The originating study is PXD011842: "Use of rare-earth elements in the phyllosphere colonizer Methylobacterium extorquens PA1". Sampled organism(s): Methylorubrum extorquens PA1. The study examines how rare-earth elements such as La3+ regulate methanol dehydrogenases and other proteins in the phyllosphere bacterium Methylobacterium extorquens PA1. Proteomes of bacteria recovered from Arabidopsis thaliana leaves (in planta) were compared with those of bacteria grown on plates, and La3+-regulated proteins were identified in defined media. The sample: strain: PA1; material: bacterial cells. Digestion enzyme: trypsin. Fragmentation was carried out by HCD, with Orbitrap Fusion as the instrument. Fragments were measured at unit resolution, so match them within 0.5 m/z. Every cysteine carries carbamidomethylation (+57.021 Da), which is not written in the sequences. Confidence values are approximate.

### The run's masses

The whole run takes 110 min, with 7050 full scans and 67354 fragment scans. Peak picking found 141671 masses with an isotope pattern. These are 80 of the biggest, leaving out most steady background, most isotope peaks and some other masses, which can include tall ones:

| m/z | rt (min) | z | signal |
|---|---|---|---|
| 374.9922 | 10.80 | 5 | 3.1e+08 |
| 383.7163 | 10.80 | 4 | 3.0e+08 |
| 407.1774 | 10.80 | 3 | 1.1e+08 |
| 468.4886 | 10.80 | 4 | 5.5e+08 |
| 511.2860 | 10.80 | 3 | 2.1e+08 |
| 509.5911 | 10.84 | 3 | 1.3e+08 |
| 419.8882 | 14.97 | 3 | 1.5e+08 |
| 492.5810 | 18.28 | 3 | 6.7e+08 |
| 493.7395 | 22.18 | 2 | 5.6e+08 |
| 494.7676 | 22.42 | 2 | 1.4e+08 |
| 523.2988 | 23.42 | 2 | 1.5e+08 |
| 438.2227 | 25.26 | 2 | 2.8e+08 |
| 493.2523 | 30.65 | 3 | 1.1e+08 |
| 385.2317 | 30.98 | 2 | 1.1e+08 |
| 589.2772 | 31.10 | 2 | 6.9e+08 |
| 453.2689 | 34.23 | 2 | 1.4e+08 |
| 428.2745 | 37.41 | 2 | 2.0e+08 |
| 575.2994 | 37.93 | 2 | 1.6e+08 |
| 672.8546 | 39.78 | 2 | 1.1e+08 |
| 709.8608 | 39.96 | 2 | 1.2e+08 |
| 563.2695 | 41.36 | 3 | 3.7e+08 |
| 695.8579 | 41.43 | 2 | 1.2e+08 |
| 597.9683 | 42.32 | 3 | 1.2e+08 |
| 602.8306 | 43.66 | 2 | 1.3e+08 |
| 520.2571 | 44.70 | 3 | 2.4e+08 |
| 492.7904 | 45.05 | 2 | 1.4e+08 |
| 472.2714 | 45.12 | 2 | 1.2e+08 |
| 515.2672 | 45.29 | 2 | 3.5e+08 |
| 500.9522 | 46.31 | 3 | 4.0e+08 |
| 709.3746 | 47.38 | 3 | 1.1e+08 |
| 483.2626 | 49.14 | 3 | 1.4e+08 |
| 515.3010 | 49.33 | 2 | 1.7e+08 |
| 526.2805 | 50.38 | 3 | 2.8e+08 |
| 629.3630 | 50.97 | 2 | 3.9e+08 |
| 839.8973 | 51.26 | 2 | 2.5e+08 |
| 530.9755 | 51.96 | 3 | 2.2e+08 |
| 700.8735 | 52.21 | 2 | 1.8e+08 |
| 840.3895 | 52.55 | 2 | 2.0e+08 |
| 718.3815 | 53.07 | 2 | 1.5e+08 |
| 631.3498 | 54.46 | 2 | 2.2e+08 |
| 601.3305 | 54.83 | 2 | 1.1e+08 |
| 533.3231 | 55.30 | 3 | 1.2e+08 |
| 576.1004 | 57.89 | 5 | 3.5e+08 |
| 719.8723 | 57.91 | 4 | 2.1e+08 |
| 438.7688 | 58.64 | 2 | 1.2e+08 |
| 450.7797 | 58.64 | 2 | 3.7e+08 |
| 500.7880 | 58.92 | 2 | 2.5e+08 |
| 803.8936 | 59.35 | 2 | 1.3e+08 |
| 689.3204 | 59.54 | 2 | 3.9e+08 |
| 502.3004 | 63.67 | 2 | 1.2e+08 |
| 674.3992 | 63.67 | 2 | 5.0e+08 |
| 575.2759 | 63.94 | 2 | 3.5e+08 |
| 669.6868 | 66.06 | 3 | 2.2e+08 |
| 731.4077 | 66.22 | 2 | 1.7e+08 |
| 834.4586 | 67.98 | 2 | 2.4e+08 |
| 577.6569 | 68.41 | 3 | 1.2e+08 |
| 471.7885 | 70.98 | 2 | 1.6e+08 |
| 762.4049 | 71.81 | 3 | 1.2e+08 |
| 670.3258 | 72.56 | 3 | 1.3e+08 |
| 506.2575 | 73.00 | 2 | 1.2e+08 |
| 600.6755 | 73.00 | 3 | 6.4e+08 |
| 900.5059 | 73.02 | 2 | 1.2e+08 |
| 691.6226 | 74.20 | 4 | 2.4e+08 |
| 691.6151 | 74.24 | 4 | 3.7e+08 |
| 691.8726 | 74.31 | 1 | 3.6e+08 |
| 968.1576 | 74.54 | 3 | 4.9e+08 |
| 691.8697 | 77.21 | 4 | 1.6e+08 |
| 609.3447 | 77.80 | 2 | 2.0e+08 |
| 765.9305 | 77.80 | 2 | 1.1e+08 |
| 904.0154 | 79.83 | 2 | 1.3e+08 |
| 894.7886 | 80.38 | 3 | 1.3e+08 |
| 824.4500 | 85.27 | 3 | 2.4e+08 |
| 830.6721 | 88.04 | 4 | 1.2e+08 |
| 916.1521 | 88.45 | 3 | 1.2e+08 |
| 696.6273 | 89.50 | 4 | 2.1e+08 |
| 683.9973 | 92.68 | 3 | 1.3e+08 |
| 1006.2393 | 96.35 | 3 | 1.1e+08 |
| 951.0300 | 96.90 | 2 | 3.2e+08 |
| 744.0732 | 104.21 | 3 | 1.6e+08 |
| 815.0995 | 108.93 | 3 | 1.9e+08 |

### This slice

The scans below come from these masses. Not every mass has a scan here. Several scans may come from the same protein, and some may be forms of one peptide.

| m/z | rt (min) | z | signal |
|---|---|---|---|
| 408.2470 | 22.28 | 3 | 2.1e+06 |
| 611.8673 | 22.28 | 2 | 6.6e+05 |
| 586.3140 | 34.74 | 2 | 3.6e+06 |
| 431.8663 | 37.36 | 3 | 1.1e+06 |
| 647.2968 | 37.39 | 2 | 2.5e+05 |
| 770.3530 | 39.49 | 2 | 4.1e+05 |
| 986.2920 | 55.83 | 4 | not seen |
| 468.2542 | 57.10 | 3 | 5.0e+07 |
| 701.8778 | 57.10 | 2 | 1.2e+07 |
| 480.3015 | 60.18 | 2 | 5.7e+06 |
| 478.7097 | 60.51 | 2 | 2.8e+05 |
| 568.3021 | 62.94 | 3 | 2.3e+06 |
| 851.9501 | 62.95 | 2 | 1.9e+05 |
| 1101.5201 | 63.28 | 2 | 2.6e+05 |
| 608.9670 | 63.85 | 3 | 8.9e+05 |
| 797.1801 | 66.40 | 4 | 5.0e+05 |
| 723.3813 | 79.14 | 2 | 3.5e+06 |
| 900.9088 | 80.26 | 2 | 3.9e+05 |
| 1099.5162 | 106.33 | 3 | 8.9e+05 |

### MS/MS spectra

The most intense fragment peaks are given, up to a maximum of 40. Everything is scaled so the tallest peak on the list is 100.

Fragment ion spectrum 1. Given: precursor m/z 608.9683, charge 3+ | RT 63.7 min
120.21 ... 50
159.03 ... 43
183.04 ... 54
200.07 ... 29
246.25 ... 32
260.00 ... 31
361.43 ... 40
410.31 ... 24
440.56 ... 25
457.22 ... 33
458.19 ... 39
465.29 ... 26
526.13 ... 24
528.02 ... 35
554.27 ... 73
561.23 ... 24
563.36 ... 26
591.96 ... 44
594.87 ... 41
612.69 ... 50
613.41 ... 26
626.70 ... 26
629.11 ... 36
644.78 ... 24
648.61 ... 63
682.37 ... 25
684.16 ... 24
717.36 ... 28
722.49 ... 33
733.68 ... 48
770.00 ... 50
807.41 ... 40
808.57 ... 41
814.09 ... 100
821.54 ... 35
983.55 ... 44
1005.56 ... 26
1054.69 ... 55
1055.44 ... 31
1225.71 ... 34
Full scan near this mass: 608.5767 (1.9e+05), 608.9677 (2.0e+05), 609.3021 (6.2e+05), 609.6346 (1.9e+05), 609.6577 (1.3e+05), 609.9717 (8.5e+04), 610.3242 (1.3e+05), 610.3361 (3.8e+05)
Peak assignments: y(2) +AR = 246.25, y(6)++ = 361.43, y(8) +FD = 983.55, y(9) +A = 1054.69, y(9)++ = 528.02, y(11)++ +GL = 612.69, y(12)++ +A = 648.61, y(13)++ +A = 684.16, b(2) +AQ = 200.07, Imm-F = 120.21
Match: AQGSDAAGLAFDAFKEAR
Chance of being right: 90%

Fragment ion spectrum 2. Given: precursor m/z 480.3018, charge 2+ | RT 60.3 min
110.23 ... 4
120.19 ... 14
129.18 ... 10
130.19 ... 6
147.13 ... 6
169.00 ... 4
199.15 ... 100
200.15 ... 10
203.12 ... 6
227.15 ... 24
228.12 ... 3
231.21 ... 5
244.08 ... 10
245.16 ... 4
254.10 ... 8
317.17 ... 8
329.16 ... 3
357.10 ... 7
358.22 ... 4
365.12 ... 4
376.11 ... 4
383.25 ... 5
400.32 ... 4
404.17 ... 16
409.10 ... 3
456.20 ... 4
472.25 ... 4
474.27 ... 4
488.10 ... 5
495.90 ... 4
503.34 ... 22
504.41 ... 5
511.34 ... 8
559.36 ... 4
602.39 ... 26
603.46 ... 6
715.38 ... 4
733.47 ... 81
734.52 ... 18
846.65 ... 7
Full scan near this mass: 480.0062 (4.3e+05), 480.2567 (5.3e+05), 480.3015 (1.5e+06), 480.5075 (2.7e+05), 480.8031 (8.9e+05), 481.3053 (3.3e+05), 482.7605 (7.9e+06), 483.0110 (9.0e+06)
Peak assignments: y(1) +K = 147.13, y(3) +GL = 317.17, y(4) +S = 404.17, y(5) +V = 503.34, y(6) +V = 602.39, y(7) +M = 733.47, y(8) +I = 846.65, b(2) +LI = 227.15, y(1)-H2O = 129.18, y(7)-H2O = 715.38, a(2) = 199.15, y(5) 13C = 504.41, y(6) 13C = 603.46, y(7) 13C = 734.52
Match: LIMVVSGLK
Chance of being right: 99%

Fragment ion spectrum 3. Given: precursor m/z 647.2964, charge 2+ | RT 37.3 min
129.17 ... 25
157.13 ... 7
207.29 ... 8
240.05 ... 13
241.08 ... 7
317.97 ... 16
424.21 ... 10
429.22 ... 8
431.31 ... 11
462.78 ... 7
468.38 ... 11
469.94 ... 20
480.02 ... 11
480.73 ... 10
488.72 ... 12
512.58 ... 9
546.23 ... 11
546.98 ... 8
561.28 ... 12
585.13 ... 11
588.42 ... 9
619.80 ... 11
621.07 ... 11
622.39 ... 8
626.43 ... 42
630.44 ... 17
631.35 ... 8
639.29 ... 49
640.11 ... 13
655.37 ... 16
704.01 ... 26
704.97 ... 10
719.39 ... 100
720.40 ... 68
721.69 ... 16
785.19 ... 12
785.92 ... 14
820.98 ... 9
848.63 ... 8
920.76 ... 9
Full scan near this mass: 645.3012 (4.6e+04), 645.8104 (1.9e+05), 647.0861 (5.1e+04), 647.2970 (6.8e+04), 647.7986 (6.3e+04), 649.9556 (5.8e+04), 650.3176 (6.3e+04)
Peak assignments: y(5) = 622.39, y(6) +P = 719.39, y(7)++ +K = 424.21, y(8)++ +E = 488.72, y(9)++ +D = 546.23, b(3) +SDD = 317.97, y(1)-H2O = 157.13, b(4)-H2O = 429.22, b(6)-NH3 = 655.37
Match: SDDEKPGWFGR
Chance of being right: 99%

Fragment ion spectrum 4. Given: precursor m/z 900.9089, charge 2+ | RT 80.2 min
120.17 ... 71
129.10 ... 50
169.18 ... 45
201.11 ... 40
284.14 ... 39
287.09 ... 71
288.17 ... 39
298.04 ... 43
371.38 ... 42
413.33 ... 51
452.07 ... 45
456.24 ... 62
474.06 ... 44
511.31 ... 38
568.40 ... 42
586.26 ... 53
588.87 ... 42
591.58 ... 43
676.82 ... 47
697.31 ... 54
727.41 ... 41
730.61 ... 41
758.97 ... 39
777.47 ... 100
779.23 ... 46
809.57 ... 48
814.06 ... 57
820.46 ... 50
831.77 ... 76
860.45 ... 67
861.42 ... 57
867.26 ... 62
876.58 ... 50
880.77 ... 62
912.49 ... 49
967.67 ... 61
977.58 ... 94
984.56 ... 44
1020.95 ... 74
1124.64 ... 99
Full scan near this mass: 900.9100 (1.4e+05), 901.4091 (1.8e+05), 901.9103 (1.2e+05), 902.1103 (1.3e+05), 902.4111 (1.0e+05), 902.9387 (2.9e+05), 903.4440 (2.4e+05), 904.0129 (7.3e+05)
Peak assignments: y(6) = 777.47, y(7) +V = 876.58, y(8) +T = 977.58, y(9) +F = 1124.64, b(2) +LS = 201.11, Imm-F = 120.17
Match: LSMDTEFTVTEDAWR
Chance of being right: 90%

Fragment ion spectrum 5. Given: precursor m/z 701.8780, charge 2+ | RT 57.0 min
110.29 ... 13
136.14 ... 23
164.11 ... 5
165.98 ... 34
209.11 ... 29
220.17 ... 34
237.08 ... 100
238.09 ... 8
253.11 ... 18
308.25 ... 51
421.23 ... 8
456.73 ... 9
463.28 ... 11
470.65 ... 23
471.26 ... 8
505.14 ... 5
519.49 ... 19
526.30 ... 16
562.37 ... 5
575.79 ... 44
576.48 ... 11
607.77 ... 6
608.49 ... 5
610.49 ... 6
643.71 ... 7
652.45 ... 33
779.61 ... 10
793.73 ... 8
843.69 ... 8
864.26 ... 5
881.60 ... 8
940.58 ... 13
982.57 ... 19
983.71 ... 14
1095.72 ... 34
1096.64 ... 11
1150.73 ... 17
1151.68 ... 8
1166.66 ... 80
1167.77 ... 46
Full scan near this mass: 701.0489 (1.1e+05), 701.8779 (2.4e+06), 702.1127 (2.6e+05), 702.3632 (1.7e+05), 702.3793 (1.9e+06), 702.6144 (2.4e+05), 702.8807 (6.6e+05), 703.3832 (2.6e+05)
Peak assignments: y(2) +YA = 253.11, y(4) +PI = 463.28, y(5) +F = 610.49, y(7) +DR = 881.60, y(8) +T = 982.57, y(9) +L = 1095.72, y(10) +A = 1166.66, y(11)++ +H = 652.45, b(2) +VH = 237.08, b(3) +A = 308.25, b(4) +L = 421.23, b(8) = 940.58, b(9)++ +P = 519.49, b(10) +I = 1150.73, b(10)++ = 575.79, a(2) = 209.11, Imm-H = 110.29, Imm-Y = 136.14, y(8) 13C = 983.71, y(9) 13C = 1096.64, b(10) 13C = 1151.68, y(10) 13C = 1167.77
Match: VHALTDRFPIYA
Chance of being right: 99%

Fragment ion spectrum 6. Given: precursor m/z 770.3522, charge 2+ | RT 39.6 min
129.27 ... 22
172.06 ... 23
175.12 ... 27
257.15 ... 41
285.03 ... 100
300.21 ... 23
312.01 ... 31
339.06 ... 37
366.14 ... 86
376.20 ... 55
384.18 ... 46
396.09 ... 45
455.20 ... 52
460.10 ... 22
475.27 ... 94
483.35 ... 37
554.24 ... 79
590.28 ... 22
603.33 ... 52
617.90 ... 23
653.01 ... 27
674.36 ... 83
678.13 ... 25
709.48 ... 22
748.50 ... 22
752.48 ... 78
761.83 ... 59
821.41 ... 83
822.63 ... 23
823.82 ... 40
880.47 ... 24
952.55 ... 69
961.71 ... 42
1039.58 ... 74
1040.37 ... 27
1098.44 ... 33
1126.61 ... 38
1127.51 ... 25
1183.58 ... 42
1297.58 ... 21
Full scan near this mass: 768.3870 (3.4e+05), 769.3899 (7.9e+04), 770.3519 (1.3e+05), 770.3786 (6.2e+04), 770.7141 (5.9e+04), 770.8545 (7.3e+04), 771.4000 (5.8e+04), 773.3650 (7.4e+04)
Peak assignments: y(1) +R = 175.12, y(3) +NS = 376.20, y(4) +V = 475.27, y(5) +Q = 603.33, y(6) +A = 674.36, y(7) +F = 821.41, y(8) +M = 952.55, y(9) +S = 1039.58, y(10) +S = 1126.61, y(11) +G = 1183.58, y(13) +GG = 1297.58, y(14)++ +G = 678.13, b(5) = 300.21, b(6)-H2O = 339.06, b(7)-H2O = 396.09, precursor-H2O++ = 761.83, y(10) 13C = 1127.51
Match: GGAGGGGSSMFAQVNSR
Chance of being right: 99%

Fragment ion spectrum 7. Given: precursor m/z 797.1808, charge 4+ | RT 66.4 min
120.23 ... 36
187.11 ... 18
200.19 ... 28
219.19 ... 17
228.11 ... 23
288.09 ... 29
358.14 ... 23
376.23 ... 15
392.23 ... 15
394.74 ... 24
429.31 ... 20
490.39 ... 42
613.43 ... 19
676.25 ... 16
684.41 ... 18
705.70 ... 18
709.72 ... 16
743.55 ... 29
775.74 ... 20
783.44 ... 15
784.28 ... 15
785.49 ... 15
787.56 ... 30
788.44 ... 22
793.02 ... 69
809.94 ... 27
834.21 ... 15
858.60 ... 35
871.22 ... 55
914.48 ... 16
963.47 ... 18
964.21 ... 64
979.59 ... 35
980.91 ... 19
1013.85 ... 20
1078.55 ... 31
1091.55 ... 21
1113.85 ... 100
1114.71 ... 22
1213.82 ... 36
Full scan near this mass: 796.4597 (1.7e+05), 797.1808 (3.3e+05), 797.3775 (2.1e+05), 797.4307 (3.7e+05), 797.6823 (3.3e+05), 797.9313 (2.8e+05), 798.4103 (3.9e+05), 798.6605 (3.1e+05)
Peak assignments: y(5) = 613.43, y(6) +A = 684.41, y(7) +V = 783.44, y(7)++ = 392.23, y(9) +PV = 979.59, y(9)++ = 490.39, y(17)++ = 871.22, y(19)++ +SV = 964.21, y(20)++ +V = 1013.85, y(22)++ +AE = 1113.85, y(24)++ +TV = 1213.82, y(27)+++ +ANE = 914.48, b(2) +QV = 228.11, b(3)-NH3 = 358.14, b(4)-NH3 = 429.31, a(2) = 200.19, y(20)+++ or y(13)++ = 676.25, y(10) or y(21)++ = 1078.55, precursor-H2O++++ = 793.02, Imm-F = 120.23
Match: QVFAANETVAEVSVFGGEKGSVPVVANKPVR
Chance of being right: 90%

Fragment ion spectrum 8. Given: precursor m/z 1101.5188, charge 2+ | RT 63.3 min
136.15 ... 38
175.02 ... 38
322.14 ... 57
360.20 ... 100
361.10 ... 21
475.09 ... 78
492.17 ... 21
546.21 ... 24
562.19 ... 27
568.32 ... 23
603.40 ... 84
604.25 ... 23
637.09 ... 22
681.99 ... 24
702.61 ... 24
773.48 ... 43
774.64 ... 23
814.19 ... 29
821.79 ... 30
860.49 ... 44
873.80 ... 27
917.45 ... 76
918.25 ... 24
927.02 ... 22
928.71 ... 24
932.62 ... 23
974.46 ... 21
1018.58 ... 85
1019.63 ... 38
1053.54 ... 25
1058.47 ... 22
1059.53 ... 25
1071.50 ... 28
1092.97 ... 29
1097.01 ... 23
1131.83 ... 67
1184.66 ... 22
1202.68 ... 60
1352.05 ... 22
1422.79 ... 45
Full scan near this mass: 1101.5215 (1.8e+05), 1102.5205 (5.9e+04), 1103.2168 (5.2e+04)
Peak assignments: y(1) +R = 175.02, y(3) +GQ = 360.20, y(4) +N(deam) = 475.09, y(5) +Q = 603.40, y(6) +V = 702.61, y(7) +A = 773.48, y(8) +S = 860.49, y(9) +G = 917.45, y(10) +T = 1018.58, y(11) +L = 1131.83, y(12) +A = 1202.68, y(14) +GY = 1422.79, b(3) +TGY = 322.14, b(10) = 1071.50, b(11) +L = 1184.66, b(5)-H2O = 546.21, b(10)-H2O = 1053.54, Imm-Y = 136.15, y(3) 13C = 361.10, y(5) 13C = 604.25, y(7) 13C = 774.64, y(9) 13C = 918.25, y(10) 13C = 1019.63
Match: TGYLEESGYALTGSAVQN(deam)GQR
Chance of being right: 95%

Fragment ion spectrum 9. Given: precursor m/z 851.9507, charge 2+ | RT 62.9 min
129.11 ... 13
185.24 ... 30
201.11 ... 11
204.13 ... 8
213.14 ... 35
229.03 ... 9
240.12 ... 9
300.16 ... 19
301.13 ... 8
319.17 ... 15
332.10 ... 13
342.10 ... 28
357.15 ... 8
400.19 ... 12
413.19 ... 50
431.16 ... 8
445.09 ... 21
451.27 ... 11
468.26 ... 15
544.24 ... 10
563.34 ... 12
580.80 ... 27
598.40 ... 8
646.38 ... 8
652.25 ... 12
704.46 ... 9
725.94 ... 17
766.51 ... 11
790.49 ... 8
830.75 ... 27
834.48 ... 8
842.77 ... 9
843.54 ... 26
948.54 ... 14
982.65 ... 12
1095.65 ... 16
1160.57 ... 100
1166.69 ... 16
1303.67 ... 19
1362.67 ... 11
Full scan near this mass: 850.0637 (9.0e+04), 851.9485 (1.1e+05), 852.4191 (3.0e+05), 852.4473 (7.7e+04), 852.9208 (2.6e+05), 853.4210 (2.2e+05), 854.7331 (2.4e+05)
Compared with scan 5, this peptide measures about 300.15 Da heavier. The peaks in common include that scan's y(8), y(9) and y(10). Moved by the same mass, divided by the ion's charge: that scan's b(10)++ to 725.94 (b(12)++ here).
Peak assignments: y(6) = 766.51, y(8) +TD = 982.65, y(9) +L = 1095.65, y(10) +A = 1166.69, y(11) +H = 1303.67, b(3) +(carb)-EKV = 400.19, b(12)++ = 725.94, b(6)-NH3 = 704.46
Match: (carb)-EKVHALTDRFPIYA
Chance of being right: 75%
Other contenders: EK(carb)VHALTDRFPIYA (5%); other (20%)

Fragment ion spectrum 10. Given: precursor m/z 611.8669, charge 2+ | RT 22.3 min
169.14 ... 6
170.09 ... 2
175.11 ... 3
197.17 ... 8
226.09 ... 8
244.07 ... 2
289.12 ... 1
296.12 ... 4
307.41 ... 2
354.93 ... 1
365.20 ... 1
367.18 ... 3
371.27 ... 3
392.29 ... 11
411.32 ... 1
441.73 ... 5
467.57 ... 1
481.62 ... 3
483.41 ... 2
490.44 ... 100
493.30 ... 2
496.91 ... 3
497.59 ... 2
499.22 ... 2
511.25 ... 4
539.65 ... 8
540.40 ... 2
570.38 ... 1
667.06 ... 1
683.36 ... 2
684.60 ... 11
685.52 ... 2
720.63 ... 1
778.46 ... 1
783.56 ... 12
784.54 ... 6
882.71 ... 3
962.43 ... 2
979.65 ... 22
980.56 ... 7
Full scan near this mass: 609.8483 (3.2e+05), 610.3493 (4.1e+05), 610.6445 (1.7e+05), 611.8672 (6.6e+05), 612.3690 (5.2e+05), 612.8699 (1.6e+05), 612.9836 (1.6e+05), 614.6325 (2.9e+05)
Against scan 7, this peptide measures about 1962.97 Da lighter. Shared peaks include scan 7's y(6), y(7), y(7)++, y(9) and y(9)++.
Peak assignments: y(1) +R = 175.11, y(3) +PV = 371.27, y(6) +ANK = 684.60, y(7) +V = 783.56, y(7)++ = 392.29, y(8) +V = 882.71, y(9) +P = 979.65, y(9)++ = 490.44, b(3) +GSV = 244.07, b(3)-H2O = 226.09, y(6) 13C = 685.52, y(7) 13C = 784.54, y(9) 13C = 980.56
Match: GSVPVVANKPVR
Chance of being right: 99%

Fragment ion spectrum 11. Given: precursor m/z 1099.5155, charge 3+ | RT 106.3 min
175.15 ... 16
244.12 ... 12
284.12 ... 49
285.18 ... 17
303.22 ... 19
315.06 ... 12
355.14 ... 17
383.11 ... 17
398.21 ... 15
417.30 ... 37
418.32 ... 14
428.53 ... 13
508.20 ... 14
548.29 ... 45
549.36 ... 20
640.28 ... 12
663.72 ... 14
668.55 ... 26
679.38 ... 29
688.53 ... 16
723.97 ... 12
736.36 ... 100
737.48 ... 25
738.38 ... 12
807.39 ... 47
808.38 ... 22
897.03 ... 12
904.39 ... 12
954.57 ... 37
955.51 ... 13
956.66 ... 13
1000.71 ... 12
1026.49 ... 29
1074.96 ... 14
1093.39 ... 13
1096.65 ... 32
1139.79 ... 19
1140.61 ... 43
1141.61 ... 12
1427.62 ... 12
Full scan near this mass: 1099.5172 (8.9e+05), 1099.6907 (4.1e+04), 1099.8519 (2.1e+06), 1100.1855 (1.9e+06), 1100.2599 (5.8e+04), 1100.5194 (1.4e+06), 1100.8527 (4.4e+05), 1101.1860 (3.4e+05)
Peak assignments: y(1) +R = 175.15, y(2) +Q = 303.22, y(3) +N = 417.30, y(4) +M = 548.29, y(5) +M = 679.38, y(6) +G = 736.36, y(7) +A = 807.39, y(8) +F = 954.57, y(10) +DA = 1140.61, y(13) +GTE = 1427.62, b(3) +GLI = 284.12, b(11) = 1026.49, y(3) 13C = 418.32, y(4) 13C = 549.36, y(6) 13C = 737.48, y(7) 13C = 808.38, y(10) 13C = 1141.61
Match: GLIVQSGNDAAITIAENMAGTEDAFAGMMNQR
Chance of being right: 90%

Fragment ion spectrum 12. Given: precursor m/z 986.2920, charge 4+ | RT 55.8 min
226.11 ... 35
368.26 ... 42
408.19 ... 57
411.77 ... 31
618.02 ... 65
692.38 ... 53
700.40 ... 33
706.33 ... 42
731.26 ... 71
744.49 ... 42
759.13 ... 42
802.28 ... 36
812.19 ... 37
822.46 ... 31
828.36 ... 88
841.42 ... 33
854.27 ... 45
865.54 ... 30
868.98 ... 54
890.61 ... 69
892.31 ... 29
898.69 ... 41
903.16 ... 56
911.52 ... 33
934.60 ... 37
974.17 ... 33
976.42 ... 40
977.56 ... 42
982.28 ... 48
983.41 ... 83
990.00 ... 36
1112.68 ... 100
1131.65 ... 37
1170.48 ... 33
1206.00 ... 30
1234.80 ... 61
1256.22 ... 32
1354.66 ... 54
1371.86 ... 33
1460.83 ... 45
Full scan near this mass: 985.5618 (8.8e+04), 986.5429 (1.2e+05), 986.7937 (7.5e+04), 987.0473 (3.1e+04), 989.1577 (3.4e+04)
Peak assignments: no ion series assigned
Match: no reliable match

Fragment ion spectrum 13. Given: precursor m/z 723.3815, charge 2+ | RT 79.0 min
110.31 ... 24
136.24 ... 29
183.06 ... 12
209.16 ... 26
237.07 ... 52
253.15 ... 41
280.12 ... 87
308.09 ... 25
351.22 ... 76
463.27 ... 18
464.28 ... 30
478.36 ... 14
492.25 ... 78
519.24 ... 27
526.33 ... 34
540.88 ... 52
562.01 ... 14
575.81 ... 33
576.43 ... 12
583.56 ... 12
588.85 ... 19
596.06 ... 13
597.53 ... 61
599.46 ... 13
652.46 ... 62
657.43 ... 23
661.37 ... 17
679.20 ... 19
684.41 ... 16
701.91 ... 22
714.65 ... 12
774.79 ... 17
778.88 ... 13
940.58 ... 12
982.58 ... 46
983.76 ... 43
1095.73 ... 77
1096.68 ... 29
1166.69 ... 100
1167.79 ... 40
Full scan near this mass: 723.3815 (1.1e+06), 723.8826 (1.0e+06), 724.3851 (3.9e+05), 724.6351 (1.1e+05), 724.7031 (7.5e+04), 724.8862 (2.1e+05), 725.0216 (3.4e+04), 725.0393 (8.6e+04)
Relative to scan 5, the neutral mass is about 43.01 Da heavier. Recurring here: scan 5's y(2), y(4), y(8), y(9), y(10) and y(11)++. Moved by the same mass, divided by the ion's charge: that scan's b(2) to 280.12, b(3) to 351.22, b(4) to 464.28, b(9)++ to 540.88, b(10)++ to 597.53.
Peak assignments: y(2) +YA = 253.15, y(4) +PI = 463.27, y(8) = 982.58, y(9) +L = 1095.73, y(10) +A = 1166.69, y(11)++ +H = 652.46, b(2) +(carb)-VH = 280.12, b(3) +A = 351.22, b(4) +L = 464.28, b(9)++ = 540.88, b(10)++ +I = 597.53, b(11)++ +Y = 679.20, y(8)++ or b(8)++ = 492.25, precursor-H2O++ = 714.65, Imm-H = 110.31, Imm-Y = 136.24, y(9) 13C = 1096.68, y(10) 13C = 1167.79
Match: (carb)-VHALTDRFPIYA
Chance of being right: 85%
Other contenders: other (15%)

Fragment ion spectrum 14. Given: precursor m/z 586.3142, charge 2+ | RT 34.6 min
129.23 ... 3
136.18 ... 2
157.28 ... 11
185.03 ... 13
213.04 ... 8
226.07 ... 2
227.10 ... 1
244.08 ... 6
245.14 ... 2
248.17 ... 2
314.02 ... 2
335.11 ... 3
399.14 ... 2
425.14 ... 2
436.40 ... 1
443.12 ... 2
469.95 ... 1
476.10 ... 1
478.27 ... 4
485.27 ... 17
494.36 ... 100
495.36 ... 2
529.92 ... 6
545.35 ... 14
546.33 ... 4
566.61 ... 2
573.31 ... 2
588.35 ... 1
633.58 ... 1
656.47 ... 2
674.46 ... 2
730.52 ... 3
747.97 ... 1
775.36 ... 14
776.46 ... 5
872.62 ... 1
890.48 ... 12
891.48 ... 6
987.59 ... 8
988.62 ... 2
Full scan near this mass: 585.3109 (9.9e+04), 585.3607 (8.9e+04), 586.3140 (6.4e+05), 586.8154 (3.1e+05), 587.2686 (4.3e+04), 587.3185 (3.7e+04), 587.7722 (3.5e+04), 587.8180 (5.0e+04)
Peak assignments: y(2) +TK = 248.17, y(3) +S = 335.11, y(5) +PL = 545.35, y(6) +E = 674.46, y(7) +T = 775.36, y(8) +D = 890.48, y(9) +P = 987.59, y(9)++ = 494.36, y(10)++ +A = 529.92, b(2) +IA = 185.03, y(1)-H2O = 129.23, y(9)-H2O++ = 485.27, a(2) = 157.28, y(5) 13C = 546.33, y(7) 13C = 776.46, y(8) 13C = 891.48, y(9) 13C = 988.62
Match: IAPDTEPLSTK
Chance of being right: 99%

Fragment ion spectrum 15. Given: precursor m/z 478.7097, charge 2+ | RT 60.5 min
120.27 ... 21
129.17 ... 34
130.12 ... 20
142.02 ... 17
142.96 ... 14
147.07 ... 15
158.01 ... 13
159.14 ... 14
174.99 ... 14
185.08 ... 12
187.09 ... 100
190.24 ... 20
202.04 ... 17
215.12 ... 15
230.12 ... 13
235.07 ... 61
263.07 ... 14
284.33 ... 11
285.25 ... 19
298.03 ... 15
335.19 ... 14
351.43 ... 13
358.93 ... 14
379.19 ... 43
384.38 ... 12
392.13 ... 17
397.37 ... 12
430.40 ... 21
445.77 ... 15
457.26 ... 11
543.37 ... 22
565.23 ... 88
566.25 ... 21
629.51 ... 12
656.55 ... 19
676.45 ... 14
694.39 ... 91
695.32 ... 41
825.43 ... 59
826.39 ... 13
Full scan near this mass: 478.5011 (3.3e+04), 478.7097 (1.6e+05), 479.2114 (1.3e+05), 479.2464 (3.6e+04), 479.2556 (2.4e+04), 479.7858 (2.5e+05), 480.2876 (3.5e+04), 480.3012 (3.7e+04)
Peak assignments: y(1) +R = 174.99, y(3) +GF = 379.19, y(4) +W = 565.23, y(5) +E = 694.39, y(6) +M = 825.43, b(2) +MM = 263.07, b(3) +E = 392.13, y(1)-NH3 = 158.01, a(2) = 235.07, Imm-F = 120.27, Imm-W = 159.14, y(4) 13C = 566.25, y(5) 13C = 695.32, y(6) 13C = 826.39
Match: MMEWGFR
Chance of being right: 99%

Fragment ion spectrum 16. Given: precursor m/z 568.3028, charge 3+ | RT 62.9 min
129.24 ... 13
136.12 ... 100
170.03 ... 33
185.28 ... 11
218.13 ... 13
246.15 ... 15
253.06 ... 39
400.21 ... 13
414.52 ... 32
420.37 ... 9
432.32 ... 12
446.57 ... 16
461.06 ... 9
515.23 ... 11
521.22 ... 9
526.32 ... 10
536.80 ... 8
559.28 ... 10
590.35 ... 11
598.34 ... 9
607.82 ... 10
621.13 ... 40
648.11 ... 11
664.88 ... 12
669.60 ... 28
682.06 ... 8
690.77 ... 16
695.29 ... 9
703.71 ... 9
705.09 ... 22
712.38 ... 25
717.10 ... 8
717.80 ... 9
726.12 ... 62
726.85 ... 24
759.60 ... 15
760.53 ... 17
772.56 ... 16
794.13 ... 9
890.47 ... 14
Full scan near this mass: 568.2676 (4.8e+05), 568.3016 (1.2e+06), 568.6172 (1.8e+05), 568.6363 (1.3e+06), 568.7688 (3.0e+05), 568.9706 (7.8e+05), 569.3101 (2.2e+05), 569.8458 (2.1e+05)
Peak assignments: y(2) +YA = 253.06, b(3) +(carb)-EKV = 400.21, b(10)++ = 621.13, b(10)+++ = 414.52, b(11)++ +P = 669.60, b(12)++ +I = 726.12, b(5)-H2O = 590.35, b(12)-H2O++ = 717.10, Imm-Y = 136.12
Match: (carb)-EKVHALTDRFPIYA
Chance of being right: 35%
Other contenders: other (65%)

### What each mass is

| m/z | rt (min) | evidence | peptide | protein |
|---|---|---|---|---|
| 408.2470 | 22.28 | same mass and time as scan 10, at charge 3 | GSVPVVANKPVR | serine-type D-Ala-D-Ala carboxypeptidase (A0AAX3WBS2) |
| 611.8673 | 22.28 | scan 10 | GSVPVVANKPVR | serine-type D-Ala-D-Ala carboxypeptidase (A0AAX3WBS2) |
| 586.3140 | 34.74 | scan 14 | IAPDTEPLSTK | DUF192 domain-containing protein (A0A2N9APS6) |
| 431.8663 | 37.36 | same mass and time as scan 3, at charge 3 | SDDEKPGWFGR | ftsY |
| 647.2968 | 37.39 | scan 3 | SDDEKPGWFGR | ftsY |
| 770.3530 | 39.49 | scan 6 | GGAGGGGSSMFAQVNSR | serine-type D-Ala-D-Ala carboxypeptidase (A0AAX3WBS2) |
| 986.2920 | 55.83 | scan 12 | unassigned | - |
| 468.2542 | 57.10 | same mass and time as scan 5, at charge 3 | VHALTDRFPIYA | glyA |
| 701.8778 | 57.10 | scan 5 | VHALTDRFPIYA | glyA |
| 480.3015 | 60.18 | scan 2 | LIMVVSGLK | serine-type D-Ala-D-Ala carboxypeptidase (A0AAX3WBS2) |
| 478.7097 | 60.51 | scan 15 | MMEWGFR | serine-type D-Ala-D-Ala carboxypeptidase (A0AAX3WBS2) |
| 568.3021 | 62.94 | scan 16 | (carb)-EKVHALTDRFPIYA (only a guess) | glyA, if the peptide is right |
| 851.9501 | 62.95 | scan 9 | (carb)-EKVHALTDRFPIYA (site uncertain) | glyA |
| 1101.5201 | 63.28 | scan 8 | TGYLEESGYALTGSAVQN(deam)GQR | serine-type D-Ala-D-Ala carboxypeptidase (A0AAX3WBS2) |
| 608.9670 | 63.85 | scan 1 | AQGSDAAGLAFDAFKEAR | ftsY |
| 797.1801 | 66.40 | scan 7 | QVFAANETVAEVSVFGGEKGSVPVVANKPVR | serine-type D-Ala-D-Ala carboxypeptidase (A0AAX3WBS2) |
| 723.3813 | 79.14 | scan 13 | (carb)-VHALTDRFPIYA | glyA |
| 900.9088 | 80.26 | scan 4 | LSMDTEFTVTEDAWR | serine-type D-Ala-D-Ala carboxypeptidase (A0AAX3WBS2) |
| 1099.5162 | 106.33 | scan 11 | GLIVQSGNDAAITIAENMAGTEDAFAGMMNQR | serine-type D-Ala-D-Ala carboxypeptidase (A0AAX3WBS2) |

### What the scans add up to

- Scans 1 and 3: 2 peptides of Signal recognition particle receptor FtsY (ftsY, A0AAX3W9C2, Methylorubrum extorquens). These scans cover residues 2-12 and 345-362 of its 488 residues.
- Scans 2, 4, 6, 7, 8, 10, 11 and 15: 8 peptides of serine-type D-Ala-D-Ala carboxypeptidase (KEC54_16275, A0AAX3WBS2, Methylorubrum extorquens). These scans cover residues 85-99, 101-117, 126-157, 234-263, 275-281 and 287-317 of its 418 residues.
- Scans 5, 9 and 13: 2 peptides of Serine hydroxymethyltransferase (glyA, A9VYW6, Methylorubrum extorquens). These scans cover residues 421-434 of its 434 residues. Scan 16 may belong here too.